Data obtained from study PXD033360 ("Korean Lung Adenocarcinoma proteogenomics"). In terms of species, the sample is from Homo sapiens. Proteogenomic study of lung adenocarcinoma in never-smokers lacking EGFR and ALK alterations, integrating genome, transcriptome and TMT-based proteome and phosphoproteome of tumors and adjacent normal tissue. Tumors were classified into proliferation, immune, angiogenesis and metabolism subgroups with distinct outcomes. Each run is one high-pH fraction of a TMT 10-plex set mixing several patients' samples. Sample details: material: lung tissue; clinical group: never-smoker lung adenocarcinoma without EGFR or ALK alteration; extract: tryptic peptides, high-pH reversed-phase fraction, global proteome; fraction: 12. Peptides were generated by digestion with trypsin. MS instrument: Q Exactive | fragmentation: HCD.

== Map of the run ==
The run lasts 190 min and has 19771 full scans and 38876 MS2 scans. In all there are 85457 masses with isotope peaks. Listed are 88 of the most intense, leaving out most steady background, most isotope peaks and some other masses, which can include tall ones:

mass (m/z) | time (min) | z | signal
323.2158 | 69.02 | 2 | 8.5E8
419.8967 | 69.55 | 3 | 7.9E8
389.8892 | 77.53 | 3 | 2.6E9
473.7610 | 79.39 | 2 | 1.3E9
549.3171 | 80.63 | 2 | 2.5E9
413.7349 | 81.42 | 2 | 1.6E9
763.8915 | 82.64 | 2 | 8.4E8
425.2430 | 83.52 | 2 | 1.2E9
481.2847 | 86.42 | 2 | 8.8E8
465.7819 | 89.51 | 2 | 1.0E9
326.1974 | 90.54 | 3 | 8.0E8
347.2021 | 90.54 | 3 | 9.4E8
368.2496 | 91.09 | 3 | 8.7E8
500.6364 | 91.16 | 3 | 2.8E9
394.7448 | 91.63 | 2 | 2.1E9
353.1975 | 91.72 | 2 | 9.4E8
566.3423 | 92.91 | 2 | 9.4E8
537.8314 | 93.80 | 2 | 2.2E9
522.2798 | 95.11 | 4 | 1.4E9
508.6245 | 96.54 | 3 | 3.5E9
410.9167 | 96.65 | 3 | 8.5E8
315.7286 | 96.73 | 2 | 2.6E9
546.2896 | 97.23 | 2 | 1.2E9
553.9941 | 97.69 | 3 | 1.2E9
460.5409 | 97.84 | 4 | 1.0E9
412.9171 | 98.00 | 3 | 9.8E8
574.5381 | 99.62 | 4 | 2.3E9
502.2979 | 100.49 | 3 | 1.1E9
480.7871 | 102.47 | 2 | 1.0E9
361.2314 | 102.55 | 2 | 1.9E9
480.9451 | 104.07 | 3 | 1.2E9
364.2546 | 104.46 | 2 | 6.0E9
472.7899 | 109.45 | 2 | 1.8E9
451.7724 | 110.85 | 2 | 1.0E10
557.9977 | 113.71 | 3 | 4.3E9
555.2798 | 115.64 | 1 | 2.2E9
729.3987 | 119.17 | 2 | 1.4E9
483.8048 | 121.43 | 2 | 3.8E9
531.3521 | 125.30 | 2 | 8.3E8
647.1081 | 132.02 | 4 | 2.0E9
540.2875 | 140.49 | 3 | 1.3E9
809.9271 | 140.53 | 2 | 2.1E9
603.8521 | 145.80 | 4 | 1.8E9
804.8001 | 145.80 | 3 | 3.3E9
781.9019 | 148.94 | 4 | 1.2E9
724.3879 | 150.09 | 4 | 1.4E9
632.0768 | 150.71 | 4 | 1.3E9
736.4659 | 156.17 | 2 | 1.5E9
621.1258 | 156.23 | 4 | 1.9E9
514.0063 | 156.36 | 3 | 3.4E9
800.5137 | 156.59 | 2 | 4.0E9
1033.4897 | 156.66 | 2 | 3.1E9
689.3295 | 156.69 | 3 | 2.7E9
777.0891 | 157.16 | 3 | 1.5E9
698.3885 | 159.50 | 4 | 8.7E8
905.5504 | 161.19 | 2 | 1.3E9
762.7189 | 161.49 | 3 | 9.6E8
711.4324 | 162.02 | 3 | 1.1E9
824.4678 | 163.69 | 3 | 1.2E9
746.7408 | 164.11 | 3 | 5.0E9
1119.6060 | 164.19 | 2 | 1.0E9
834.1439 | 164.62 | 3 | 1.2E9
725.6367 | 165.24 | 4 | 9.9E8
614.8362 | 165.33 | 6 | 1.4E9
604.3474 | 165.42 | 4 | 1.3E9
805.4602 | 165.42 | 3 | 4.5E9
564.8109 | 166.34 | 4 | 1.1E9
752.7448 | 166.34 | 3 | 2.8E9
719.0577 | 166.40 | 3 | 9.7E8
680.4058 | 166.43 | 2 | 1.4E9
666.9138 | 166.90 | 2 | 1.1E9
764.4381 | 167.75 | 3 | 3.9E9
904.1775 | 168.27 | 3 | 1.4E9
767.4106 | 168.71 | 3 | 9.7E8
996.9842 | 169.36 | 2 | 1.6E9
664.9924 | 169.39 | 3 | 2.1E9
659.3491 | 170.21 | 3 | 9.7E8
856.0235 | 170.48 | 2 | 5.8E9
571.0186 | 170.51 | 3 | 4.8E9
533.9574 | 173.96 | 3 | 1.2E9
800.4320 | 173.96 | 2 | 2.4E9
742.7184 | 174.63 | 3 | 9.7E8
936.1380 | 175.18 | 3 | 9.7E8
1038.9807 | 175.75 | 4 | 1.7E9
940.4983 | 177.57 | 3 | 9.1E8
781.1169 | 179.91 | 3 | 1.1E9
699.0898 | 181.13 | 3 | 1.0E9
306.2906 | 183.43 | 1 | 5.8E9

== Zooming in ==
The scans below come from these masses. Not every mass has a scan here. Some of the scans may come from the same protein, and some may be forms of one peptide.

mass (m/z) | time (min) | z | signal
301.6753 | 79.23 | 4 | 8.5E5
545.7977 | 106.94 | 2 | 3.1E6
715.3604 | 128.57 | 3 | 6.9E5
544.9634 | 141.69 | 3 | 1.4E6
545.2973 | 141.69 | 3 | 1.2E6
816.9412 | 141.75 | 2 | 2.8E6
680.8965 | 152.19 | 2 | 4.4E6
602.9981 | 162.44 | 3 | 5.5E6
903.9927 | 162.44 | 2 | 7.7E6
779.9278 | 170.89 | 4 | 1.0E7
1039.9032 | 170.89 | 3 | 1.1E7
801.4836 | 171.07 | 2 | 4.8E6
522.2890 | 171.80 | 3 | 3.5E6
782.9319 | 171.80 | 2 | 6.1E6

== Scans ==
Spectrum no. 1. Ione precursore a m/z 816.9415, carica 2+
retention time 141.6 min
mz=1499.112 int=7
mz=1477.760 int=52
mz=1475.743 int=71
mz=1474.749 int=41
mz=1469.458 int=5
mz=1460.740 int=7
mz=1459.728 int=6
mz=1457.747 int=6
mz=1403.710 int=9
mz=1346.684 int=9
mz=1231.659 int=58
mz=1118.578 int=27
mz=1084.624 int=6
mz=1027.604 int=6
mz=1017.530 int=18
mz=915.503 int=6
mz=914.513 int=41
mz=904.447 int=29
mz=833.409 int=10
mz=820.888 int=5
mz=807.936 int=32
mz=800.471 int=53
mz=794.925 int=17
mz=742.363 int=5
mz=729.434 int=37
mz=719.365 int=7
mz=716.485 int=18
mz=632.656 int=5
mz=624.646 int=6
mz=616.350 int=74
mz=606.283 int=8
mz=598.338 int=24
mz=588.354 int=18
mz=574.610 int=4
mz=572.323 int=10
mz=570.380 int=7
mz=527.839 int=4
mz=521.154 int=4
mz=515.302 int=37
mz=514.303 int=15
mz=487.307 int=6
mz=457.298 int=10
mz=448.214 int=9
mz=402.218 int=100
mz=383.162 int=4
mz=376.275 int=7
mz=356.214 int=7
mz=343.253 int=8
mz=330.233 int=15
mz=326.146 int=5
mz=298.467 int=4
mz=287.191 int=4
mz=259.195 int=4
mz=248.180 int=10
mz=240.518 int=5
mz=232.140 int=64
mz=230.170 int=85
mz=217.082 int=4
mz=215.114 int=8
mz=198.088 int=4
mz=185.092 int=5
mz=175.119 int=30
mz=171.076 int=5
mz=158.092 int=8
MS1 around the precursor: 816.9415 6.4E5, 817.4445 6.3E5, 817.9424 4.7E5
Candidates:
  (tmt)-GDLTIANLGTSEGR | 0.99
Protein: Hepatocyte growth factor receptor (MET, P08581)
Peak labels:
* 175.12 = y_1
* 232.14 = y_2
* 448.21 = y_4
* 606.28 = y_6
* 719.37 = y_7
* 833.41 = y_8
* 904.45 = y_9
* 1017.53 = y_10
* 1118.58 = y_11
* 1231.66 = y_12
* 1346.68 = y_13
* 287.19 = b_1
* 402.22 = b_2
* 515.30 = b_3
* 616.35 = b_4
* 729.43 = b_5
* 800.47 = b_6
* 914.51 = b_7
* 1027.60 = b_8
* 1084.62 = b_9
* 158.09 = y_1-17
* 215.11 = y_2-17
* 598.34 = b_4-18
* 259.20 = a_1
* 487.31 = a_3
* 588.35 = a_4
* 807.94 = precursor-18(2+)
* 217.08 = int(SE)
* 230.17 = tag ion

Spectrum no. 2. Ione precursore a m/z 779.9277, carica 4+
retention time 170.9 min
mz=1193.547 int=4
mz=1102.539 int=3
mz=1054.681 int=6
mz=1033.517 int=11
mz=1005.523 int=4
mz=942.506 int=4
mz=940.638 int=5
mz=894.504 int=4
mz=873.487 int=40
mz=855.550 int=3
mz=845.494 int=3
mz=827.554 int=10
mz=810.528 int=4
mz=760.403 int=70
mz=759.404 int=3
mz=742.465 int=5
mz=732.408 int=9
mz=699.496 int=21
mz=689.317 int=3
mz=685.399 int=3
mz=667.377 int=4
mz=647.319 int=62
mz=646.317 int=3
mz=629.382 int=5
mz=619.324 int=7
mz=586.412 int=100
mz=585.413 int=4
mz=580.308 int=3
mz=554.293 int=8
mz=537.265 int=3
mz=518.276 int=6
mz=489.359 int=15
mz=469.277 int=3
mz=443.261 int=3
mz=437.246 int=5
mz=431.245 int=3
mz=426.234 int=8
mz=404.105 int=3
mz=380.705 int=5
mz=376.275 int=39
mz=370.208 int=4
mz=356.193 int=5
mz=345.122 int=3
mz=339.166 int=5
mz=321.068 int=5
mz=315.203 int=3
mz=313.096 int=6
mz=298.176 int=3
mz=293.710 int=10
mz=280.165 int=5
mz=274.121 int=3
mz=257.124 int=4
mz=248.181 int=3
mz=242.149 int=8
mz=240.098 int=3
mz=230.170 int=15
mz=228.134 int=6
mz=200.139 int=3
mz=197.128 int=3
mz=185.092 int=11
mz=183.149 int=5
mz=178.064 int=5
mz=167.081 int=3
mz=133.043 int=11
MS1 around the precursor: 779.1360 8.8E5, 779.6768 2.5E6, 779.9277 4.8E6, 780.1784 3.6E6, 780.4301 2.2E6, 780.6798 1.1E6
Candidates:
  (tmt)-SNSEIIC(cam)C(cam)TTPSLQQLNLQLPLK(tmt) selected as M+1 | 0.98
Protein: Hepatocyte growth factor receptor (MET, P08581)
Peak labels:
* 376.28 = y_1
* 489.36 = y_2
* 586.41 = y_3
* 293.71 = y_3(2+)
* 699.50 = y_4
* 827.55 = y_5
* 940.64 = y_6
* 1054.68 = y_7
* 431.25 = b_2
* 518.28 = b_3
* 647.32 = b_4
* 760.40 = b_5
* 873.49 = b_6
* 1033.52 = b_7
* 1193.55 = b_8
* 810.53 = y_5-17
* 619.32 = a_4
* 732.41 = a_5
* 845.49 = a_6
* 1005.52 = a_7
* 167.08 = int(PS-18)
* 185.09 = int(PS)
* 200.14 = int(LN-28)
* 228.13 = int(LN)
* 242.15 = int(LQ)
* 257.12 = int(QQ)
* 274.12 = int(IC(cam))
* 280.17 = int(PSL-18)
* 298.18 = int(PSL)
* 321.07 = int(C(cam)C(cam))
* 356.19 = int(QLN)
* 370.21 = int(LQQ)
* 426.23 = int(PSLQ)
* 469.28 = int(QLNL)
* 554.29 = int(PSLQQ)
* 667.38 = int(PSLQQL)
* 133.04 = immonium C(cam)
* 230.17 = tag ion

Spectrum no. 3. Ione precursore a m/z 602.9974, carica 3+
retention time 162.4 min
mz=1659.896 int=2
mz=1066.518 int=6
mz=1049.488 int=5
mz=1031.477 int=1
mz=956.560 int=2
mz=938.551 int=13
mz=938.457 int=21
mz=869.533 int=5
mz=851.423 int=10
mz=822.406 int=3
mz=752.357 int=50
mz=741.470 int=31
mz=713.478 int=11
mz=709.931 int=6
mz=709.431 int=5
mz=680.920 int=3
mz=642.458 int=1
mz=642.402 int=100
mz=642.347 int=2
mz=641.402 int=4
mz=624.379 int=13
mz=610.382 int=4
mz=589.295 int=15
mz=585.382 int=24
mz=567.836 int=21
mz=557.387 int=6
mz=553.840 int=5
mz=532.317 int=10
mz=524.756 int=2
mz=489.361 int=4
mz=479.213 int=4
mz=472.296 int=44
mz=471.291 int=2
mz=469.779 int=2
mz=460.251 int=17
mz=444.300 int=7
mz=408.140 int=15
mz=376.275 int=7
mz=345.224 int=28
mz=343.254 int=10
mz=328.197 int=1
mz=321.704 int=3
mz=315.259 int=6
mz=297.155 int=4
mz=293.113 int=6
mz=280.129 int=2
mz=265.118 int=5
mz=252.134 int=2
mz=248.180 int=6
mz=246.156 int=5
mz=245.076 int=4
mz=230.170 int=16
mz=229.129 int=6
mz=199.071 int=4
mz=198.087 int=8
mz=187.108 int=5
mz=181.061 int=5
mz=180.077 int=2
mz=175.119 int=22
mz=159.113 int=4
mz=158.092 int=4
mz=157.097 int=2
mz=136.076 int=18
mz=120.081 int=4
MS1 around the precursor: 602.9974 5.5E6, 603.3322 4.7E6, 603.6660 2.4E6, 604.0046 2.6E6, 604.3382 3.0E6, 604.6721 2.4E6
Candidates:
  (tmt)-LEIGVQSVYEDVAR | 0.99
Protein: Elongator complex protein 3 (ELP3, Q9H9T3)
Peak labels:
* 175.12 = y_1
* 246.16 = y_2
* 345.22 = y_3
* 460.25 = y_4
* 589.30 = y_5
* 752.36 = y_6
* 851.42 = y_7
* 938.46 = y_8
* 1066.52 = y_9
* 343.25 = b_1
* 472.30 = b_2
* 585.38 = b_3
* 642.40 = b_4
* 741.47 = b_5
* 869.53 = b_6
* 956.56 = b_7
* 158.09 = y_1-17
* 229.13 = y_2-17
* 328.20 = y_3-17
* 1049.49 = y_9-17
* 524.76 = y_9-18(2+)
* 938.55 = b_7-18
* 315.26 = a_1
* 444.30 = a_2
* 557.39 = a_3
* 713.48 = a_5
* 157.10 = int(GV)
* 159.11 = int(SV-28)
* 187.11 = int(SV)
* 245.08 = int(ED)
* 265.12 = int(YE-28)
* 293.11 = int(YE)
* 408.14 = int(YED)
* 479.21 = int(SVYE)
* 136.08 = immonium Y
* 230.17 = tag ion

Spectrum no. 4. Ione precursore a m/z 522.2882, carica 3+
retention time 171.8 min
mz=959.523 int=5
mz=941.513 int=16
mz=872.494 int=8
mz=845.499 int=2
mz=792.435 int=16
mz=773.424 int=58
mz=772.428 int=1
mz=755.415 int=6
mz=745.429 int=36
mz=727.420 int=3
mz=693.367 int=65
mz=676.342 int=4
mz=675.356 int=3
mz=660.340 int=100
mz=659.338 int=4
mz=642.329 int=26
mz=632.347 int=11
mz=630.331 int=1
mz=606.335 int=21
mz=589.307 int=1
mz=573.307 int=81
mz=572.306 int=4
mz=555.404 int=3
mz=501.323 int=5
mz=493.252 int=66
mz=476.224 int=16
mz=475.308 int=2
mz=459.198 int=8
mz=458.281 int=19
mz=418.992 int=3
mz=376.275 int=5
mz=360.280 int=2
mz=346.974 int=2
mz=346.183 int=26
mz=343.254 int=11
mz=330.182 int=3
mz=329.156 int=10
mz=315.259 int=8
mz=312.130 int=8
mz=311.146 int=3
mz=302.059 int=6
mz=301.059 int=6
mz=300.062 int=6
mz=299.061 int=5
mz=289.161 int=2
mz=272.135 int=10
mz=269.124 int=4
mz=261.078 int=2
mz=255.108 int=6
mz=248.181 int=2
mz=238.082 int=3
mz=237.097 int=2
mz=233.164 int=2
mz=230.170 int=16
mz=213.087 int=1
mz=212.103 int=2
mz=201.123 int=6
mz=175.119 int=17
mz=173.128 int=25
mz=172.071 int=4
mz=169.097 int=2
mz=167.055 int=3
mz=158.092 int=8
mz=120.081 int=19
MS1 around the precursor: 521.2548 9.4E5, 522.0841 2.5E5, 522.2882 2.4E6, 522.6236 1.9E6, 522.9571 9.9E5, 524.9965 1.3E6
Candidates:
  (tmt)-LDDSLVSIFGNR | 0.99
Protein: Peroxiredoxin-5, mitochondrial (PRDX5, P30044)
Peak labels:
* 175.12 = y_1
* 289.16 = y_2
* 346.18 = y_3
* 493.25 = y_4
* 606.34 = y_5
* 693.37 = y_6
* 792.44 = y_7
* 343.25 = b_1
* 458.28 = b_2
* 573.31 = b_3
* 660.34 = b_4
* 773.42 = b_5
* 872.49 = b_6
* 959.52 = b_7
* 158.09 = y_1-17
* 272.14 = y_2-17
* 329.16 = y_3-17
* 476.22 = y_4-17
* 589.31 = y_5-17
* 675.36 = y_6-18
* 676.34 = y_6-17
* 642.33 = b_4-18
* 755.42 = b_5-18
* 941.51 = b_7-18
* 315.26 = a_1
* 632.35 = a_4
* 745.43 = a_5
* 172.07 = int(GN)
* 173.13 = int(SL-28)
* 201.12 = int(SL)
* 120.08 = immonium F
* 230.17 = tag ion

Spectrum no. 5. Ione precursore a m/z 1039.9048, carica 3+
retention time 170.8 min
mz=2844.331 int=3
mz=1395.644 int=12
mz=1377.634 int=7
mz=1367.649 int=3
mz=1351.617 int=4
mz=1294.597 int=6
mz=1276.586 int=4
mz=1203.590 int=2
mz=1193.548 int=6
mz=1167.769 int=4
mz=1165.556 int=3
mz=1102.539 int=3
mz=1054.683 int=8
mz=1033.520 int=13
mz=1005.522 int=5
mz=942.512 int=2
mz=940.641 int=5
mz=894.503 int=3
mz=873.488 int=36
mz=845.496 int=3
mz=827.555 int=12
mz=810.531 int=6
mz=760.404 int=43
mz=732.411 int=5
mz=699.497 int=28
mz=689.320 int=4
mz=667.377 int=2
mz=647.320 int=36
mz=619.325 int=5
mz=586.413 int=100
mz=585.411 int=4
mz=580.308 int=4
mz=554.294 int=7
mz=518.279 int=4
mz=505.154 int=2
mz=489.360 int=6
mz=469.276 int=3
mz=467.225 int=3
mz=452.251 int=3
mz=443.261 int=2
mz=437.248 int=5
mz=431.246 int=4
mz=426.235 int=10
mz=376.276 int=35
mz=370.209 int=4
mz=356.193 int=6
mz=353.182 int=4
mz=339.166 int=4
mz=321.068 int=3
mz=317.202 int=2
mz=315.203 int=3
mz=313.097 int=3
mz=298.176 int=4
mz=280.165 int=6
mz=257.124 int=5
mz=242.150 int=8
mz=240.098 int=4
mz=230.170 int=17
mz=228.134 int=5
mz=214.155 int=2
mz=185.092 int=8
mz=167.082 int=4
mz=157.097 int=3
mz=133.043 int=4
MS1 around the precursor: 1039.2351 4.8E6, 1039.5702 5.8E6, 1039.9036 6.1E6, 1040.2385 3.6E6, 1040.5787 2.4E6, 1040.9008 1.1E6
Candidates:
  (tmt)-SNSEIIC(cam)C(cam)TTPSLQQLNLQLPLK(tmt) selected as M+2 | 0.98
Protein: Hepatocyte growth factor receptor (MET, P08581)
Peak labels:
* 376.28 = y_1
* 489.36 = y_2
* 586.41 = y_3
* 699.50 = y_4
* 827.56 = y_5
* 940.64 = y_6
* 1054.68 = y_7
* 1167.77 = y_8
* 317.20 = b_1
* 431.25 = b_2
* 518.28 = b_3
* 647.32 = b_4
* 760.40 = b_5
* 873.49 = b_6
* 1033.52 = b_7
* 1193.55 = b_8
* 1294.60 = b_9
* 1395.64 = b_10
* 810.53 = y_5-17
* 1276.59 = b_9-18
* 1377.63 = b_10-18
* 619.33 = a_4
* 732.41 = a_5
* 845.50 = a_6
* 1005.52 = a_7
* 1165.56 = a_8
* 1367.65 = a_10
* 157.10 = int(PS-28)
* 167.08 = int(PS-18)
* 185.09 = int(PS)
* 214.16 = int(LQ-28)
* 228.13 = int(LN)
* 242.15 = int(LQ)
* 257.12 = int(QQ)
* 280.17 = int(PSL-18)
* 298.18 = int(PSL)
* 321.07 = int(C(cam)C(cam))
* 356.19 = int(QLN)
* 370.21 = int(LQQ)
* 426.24 = int(PSLQ)
* 469.28 = int(QLNL)
* 554.29 = int(PSLQQ)
* 667.38 = int(PSLQQL)
* 133.04 = immonium C(cam)
* 230.17 = tag ion

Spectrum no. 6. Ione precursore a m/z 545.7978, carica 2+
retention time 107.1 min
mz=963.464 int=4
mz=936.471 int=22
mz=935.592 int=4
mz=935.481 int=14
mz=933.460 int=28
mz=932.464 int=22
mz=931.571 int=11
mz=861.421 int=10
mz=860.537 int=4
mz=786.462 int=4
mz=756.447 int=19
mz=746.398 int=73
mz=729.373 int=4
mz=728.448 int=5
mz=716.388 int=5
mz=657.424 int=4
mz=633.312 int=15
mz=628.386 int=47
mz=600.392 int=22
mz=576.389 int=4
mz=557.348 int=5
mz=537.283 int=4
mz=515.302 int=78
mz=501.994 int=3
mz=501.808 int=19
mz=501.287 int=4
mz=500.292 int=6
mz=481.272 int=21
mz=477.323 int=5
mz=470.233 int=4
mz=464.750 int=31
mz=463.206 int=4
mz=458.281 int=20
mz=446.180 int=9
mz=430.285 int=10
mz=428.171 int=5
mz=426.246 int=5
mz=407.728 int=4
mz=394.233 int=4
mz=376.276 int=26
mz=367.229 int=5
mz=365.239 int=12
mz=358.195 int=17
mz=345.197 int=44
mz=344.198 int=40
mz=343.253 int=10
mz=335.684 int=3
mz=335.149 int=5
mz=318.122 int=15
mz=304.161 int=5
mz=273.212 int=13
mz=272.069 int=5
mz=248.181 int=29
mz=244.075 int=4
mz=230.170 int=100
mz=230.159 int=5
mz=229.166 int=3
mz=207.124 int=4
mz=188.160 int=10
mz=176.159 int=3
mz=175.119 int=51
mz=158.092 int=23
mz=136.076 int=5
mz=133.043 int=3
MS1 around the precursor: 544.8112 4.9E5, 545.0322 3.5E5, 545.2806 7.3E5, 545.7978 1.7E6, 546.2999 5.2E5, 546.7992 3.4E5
Candidates:
  (tmt)-DLGIQC(cam)R | 0.99
Protein: Elongator complex protein 3 (ELP3, Q9H9T3)
Peak labels:
* 175.12 = y_1
* 335.15 = y_2
* 463.21 = y_3
* 633.31 = y_5
* 746.40 = y_6
* 345.20 = b_1
* 458.28 = b_2
* 515.30 = b_3
* 628.39 = b_4
* 756.45 = b_5
* 158.09 = y_1-17
* 318.12 = y_2-17
* 446.18 = y_3-17
* 729.37 = y_6-17
* 430.29 = a_2
* 600.39 = a_4
* 728.45 = a_5
* 537.28 = precursor-17(2+)
* 133.04 = immonium C(cam)
* 230.17 = tag ion

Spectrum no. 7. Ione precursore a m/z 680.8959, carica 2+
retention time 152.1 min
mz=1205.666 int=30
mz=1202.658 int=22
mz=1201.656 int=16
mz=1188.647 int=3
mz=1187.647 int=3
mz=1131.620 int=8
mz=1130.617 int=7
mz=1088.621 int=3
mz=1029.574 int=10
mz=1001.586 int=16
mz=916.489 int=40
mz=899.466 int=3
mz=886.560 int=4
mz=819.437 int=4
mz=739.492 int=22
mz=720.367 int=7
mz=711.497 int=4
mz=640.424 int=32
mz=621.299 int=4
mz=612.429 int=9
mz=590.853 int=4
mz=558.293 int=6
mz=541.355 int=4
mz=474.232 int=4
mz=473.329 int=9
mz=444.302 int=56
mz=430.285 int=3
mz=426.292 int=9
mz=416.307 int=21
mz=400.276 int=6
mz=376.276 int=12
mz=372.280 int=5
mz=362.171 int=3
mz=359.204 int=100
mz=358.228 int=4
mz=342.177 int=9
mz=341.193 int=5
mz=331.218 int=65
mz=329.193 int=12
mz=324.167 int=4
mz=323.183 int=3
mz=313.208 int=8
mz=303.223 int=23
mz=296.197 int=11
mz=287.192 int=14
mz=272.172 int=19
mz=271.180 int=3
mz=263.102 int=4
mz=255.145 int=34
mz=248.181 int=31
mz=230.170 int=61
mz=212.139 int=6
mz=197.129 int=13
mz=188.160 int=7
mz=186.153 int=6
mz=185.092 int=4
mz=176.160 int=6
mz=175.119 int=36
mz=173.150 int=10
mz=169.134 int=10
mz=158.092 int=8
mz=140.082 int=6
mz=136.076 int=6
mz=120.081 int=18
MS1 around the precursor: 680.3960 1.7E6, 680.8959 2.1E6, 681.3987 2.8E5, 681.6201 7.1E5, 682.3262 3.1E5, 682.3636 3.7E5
Candidates:
  (tmt)-TLPVVFDSPR selected as M+1 | 0.99
Protein: Protein-arginine deiminase type-3 (PADI3, Q9ULW8) (or a close relative)
Peak labels:
* 175.12 = y_1
* 272.17 = y_2
* 359.20 = y_3
* 474.23 = y_4
* 621.30 = y_5
* 720.37 = y_6
* 819.44 = y_7
* 916.49 = y_8
* 1029.57 = y_9
* 331.22 = b_1
* 444.30 = b_2
* 541.36 = b_3
* 640.42 = b_4
* 739.49 = b_5
* 886.56 = b_6
* 1001.59 = b_7
* 1088.62 = b_8
* 158.09 = y_1-17
* 255.15 = y_2-17
* 341.19 = y_3-18
* 342.18 = y_3-17
* 899.47 = y_8-17
* 426.29 = b_2-18
* 303.22 = a_1
* 416.31 = a_2
* 612.43 = a_4
* 711.50 = a_5
* 169.13 = int(PV-28)
* 185.09 = int(SP)
* 197.13 = int(PV)
* 263.10 = int(FD)
* 296.20 = int(PVV)
* 362.17 = int(VFD)
* 558.29 = int(PVVFD)
* 120.08 = immonium F
* 230.17 = tag ion

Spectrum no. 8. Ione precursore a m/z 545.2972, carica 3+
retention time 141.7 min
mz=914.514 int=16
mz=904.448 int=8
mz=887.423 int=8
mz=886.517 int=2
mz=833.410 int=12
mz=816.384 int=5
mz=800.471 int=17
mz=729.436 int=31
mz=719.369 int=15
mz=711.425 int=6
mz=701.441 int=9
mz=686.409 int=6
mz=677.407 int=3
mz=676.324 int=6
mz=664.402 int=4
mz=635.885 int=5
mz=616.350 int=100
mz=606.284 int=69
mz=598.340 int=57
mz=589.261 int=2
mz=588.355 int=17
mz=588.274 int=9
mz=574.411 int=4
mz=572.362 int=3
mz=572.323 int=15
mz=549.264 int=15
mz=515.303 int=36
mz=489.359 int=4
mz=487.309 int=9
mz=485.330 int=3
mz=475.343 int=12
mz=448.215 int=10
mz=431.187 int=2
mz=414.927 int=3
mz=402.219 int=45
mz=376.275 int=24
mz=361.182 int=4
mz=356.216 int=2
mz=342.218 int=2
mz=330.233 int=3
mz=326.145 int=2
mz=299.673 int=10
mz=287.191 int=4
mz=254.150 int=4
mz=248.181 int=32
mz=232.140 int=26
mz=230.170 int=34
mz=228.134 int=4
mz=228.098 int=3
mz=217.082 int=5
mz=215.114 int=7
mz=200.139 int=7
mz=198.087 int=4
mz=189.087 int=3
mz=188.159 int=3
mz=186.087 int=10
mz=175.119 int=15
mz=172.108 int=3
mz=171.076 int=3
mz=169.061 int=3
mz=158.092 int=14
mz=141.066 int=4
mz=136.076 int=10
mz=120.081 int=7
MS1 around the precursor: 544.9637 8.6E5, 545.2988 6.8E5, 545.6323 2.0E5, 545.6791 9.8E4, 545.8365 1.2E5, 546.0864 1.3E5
Candidates:
  (tmt)-GDLTIANLGTSEGR selected as M+1 | 0.99
Protein: Hepatocyte growth factor receptor (MET, P08581)
Peak labels:
* 175.12 = y_1
* 232.14 = y_2
* 361.18 = y_3
* 448.22 = y_4
* 549.26 = y_5
* 606.28 = y_6
* 719.37 = y_7
* 833.41 = y_8
* 904.45 = y_9
* 287.19 = b_1
* 402.22 = b_2
* 515.30 = b_3
* 616.35 = b_4
* 729.44 = b_5
* 800.47 = b_6
* 914.51 = b_7
* 158.09 = y_1-17
* 215.11 = y_2-17
* 431.19 = y_4-17
* 588.27 = y_6-18
* 589.26 = y_6-17
* 816.38 = y_8-17
* 887.42 = y_9-17
* 598.34 = b_4-18
* 711.43 = b_5-18
* 487.31 = a_3
* 588.36 = a_4
* 701.44 = a_5
* 886.52 = a_7
* 171.08 = int(TS-18)
* 186.09 = int(AN)
* 189.09 = int(TS)
* 200.14 = int(NL-28)
* 217.08 = int(SE)
* 228.13 = int(NL)
* 230.17 = tag ion

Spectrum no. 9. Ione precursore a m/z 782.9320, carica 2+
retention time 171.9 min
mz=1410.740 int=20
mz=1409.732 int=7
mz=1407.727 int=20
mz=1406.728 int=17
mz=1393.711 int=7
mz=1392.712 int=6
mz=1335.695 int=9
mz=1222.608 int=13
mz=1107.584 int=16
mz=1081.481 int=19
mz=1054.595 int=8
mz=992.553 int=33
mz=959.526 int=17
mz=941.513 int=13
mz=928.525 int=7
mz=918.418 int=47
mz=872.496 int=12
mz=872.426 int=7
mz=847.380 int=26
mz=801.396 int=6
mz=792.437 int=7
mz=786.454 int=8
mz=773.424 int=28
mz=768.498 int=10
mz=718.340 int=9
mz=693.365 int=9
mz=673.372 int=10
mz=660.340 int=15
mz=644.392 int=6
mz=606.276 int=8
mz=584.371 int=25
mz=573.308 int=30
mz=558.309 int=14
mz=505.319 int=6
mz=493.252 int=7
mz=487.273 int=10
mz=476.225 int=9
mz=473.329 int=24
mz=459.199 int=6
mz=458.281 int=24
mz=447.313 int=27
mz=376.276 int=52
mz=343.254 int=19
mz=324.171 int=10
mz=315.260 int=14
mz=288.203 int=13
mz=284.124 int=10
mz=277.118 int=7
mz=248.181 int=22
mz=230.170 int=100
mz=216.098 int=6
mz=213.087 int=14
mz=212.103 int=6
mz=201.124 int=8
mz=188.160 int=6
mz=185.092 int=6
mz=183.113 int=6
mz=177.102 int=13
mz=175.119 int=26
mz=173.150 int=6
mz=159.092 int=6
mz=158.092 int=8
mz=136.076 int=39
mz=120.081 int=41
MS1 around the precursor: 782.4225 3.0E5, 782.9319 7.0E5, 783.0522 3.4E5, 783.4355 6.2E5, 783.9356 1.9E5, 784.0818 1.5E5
Same neutral mass as scan 4, in a different charge state and at about the same time. Recurring here: that scan's b_4, b_5, b_6, b_7, y_1, y_4, y_6 and y_7.
Candidates:
  (tmt)-LDDSLVSIFGNR | 0.99
Protein: Peroxiredoxin-5, mitochondrial (PRDX5, P30044)
Peak labels:
* 175.12 = y_1
* 493.25 = y_4
* 693.37 = y_6
* 792.44 = y_7
* 992.55 = y_9
* 1107.58 = y_10
* 1222.61 = y_11
* 343.25 = b_1
* 458.28 = b_2
* 573.31 = b_3
* 660.34 = b_4
* 773.42 = b_5
* 872.50 = b_6
* 959.53 = b_7
* 158.09 = y_1-17
* 476.23 = y_4-17
* 941.51 = b_7-18
* 1054.60 = b_8-18
* 315.26 = a_1
* 120.08 = immonium F
* 230.17 = tag ion

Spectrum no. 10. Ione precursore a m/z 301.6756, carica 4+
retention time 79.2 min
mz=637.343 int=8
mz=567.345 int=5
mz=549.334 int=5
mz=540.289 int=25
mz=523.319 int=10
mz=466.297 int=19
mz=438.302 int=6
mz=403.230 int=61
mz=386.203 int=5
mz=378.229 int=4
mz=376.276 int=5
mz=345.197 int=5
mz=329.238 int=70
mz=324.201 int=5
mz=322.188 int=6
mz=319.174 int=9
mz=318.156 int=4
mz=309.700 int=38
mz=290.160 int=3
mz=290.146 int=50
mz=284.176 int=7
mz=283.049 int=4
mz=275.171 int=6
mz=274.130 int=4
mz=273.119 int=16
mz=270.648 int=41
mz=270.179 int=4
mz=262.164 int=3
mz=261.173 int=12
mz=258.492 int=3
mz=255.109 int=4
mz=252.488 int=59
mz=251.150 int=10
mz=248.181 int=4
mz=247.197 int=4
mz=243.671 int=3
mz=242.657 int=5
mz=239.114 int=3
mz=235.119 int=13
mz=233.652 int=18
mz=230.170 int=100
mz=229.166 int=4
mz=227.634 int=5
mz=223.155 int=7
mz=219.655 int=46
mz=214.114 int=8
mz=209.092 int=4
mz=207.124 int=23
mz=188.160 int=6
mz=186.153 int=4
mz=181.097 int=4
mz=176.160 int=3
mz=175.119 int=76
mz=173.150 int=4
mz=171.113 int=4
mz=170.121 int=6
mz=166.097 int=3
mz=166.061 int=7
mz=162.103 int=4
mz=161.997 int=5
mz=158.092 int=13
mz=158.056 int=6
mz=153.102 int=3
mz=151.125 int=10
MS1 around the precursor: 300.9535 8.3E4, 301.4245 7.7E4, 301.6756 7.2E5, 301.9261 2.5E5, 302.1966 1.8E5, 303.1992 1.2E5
Candidates:
  (tmt)-VHTPHLDR | 0.99
Protein: Hepatocyte growth factor receptor (MET, P08581)
Peak labels:
* 175.12 = y_1
* 290.15 = y_2
* 403.23 = y_3
* 540.29 = y_4
* 270.65 = y_4(2+)
* 637.34 = y_5
* 319.17 = y_5(2+)
* 329.24 = b_1
* 466.30 = b_2
* 233.65 = b_2(2+)
* 567.35 = b_3
* 284.18 = b_3(2+)
* 158.09 = y_1-17
* 273.12 = y_2-17
* 386.20 = y_3-17
* 549.33 = b_3-18
* 275.17 = b_3-18(2+)
* 438.30 = a_2
* 207.12 = int(PH-28)
* 223.16 = int(HL-28)
* 235.12 = int(PH)
* 239.11 = int(HT)
* 251.15 = int(HL)
* 230.17 = tag ion

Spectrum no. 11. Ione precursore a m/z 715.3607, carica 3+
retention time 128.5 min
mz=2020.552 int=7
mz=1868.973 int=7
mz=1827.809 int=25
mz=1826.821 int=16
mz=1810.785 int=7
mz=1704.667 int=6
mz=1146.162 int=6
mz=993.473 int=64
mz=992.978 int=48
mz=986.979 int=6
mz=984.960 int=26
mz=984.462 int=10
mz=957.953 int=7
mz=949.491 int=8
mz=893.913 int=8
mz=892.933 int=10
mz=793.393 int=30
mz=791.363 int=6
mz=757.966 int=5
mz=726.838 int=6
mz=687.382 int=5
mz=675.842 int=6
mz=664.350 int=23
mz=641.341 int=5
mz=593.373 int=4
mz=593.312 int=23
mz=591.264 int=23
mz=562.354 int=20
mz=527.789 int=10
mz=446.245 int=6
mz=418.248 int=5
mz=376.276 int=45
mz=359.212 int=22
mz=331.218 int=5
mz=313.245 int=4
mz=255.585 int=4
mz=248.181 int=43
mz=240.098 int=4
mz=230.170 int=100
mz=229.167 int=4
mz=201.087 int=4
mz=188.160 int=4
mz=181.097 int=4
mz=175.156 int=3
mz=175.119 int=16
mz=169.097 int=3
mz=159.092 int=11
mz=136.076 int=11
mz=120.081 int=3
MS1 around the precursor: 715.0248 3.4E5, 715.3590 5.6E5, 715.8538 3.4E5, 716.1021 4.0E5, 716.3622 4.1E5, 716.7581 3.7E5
Candidates:
  (tmt)-ESFAEMNRGSNEWK(tmt) selected as M+1 | 0.99
Protein: Cytochrome c oxidase subunit 4 isoform 1, mitochondrial (COX4I1, P13073)
Peak labels:
* 376.28 = y_1
* 562.35 = y_2
* 949.49 = y_6
* 675.84 = y_9(2+)
* 892.93 = y_13(2+)
* 359.21 = b_1
* 446.25 = b_2
* 593.31 = b_3
* 664.35 = b_4
* 793.39 = b_5
* 726.84 = b_11(2+)
* 791.36 = b_12(2+)
* 331.22 = a_1
* 418.25 = a_2
* 120.08 = immonium F
* 159.09 = immonium W
* 230.17 = tag ion

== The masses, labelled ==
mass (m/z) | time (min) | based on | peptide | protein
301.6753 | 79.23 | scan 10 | (tmt)-VHTPHLDR | MET
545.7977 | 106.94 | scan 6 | (tmt)-DLGIQC(cam)R | ELP3
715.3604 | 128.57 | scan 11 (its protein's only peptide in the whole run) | (tmt)-ESFAEMNRGSNEWK(tmt) selected as M+1 | COX4I1 (rests on one peptide)
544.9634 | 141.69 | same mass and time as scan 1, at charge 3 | (tmt)-GDLTIANLGTSEGR | MET
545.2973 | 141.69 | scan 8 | (tmt)-GDLTIANLGTSEGR selected as M+1 | MET
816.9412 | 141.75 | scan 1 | (tmt)-GDLTIANLGTSEGR | MET
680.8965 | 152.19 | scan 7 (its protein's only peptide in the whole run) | (tmt)-TLPVVFDSPR selected as M+1 | PADI3 (or a close relative) (rests on one peptide)
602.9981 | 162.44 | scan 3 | (tmt)-LEIGVQSVYEDVAR | ELP3
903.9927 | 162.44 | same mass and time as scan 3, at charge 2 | (tmt)-LEIGVQSVYEDVAR | ELP3
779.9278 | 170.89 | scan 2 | (tmt)-SNSEIIC(cam)C(cam)TTPSLQQLNLQLPLK(tmt) selected as M+1 | MET
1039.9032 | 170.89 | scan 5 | (tmt)-SNSEIIC(cam)C(cam)TTPSLQQLNLQLPLK(tmt) selected as M+2 | MET
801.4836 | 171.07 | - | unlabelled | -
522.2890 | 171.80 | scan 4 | (tmt)-LDDSLVSIFGNR | PRDX5
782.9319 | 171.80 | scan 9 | (tmt)-LDDSLVSIFGNR | PRDX5

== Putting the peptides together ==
- Scans 1, 2, 5, 8 and 10: 3 peptides of Hepatocyte growth factor receptor (MET, P08581). These scans cover residues 448-461, 794-816 and 975-982 of its 1390 residues.
- Scans 3 and 6: 2 peptides of Elongator complex protein 3 (ELP3, Q9H9T3). These scans cover residues 243-256 and 393-399 of its 547 residues.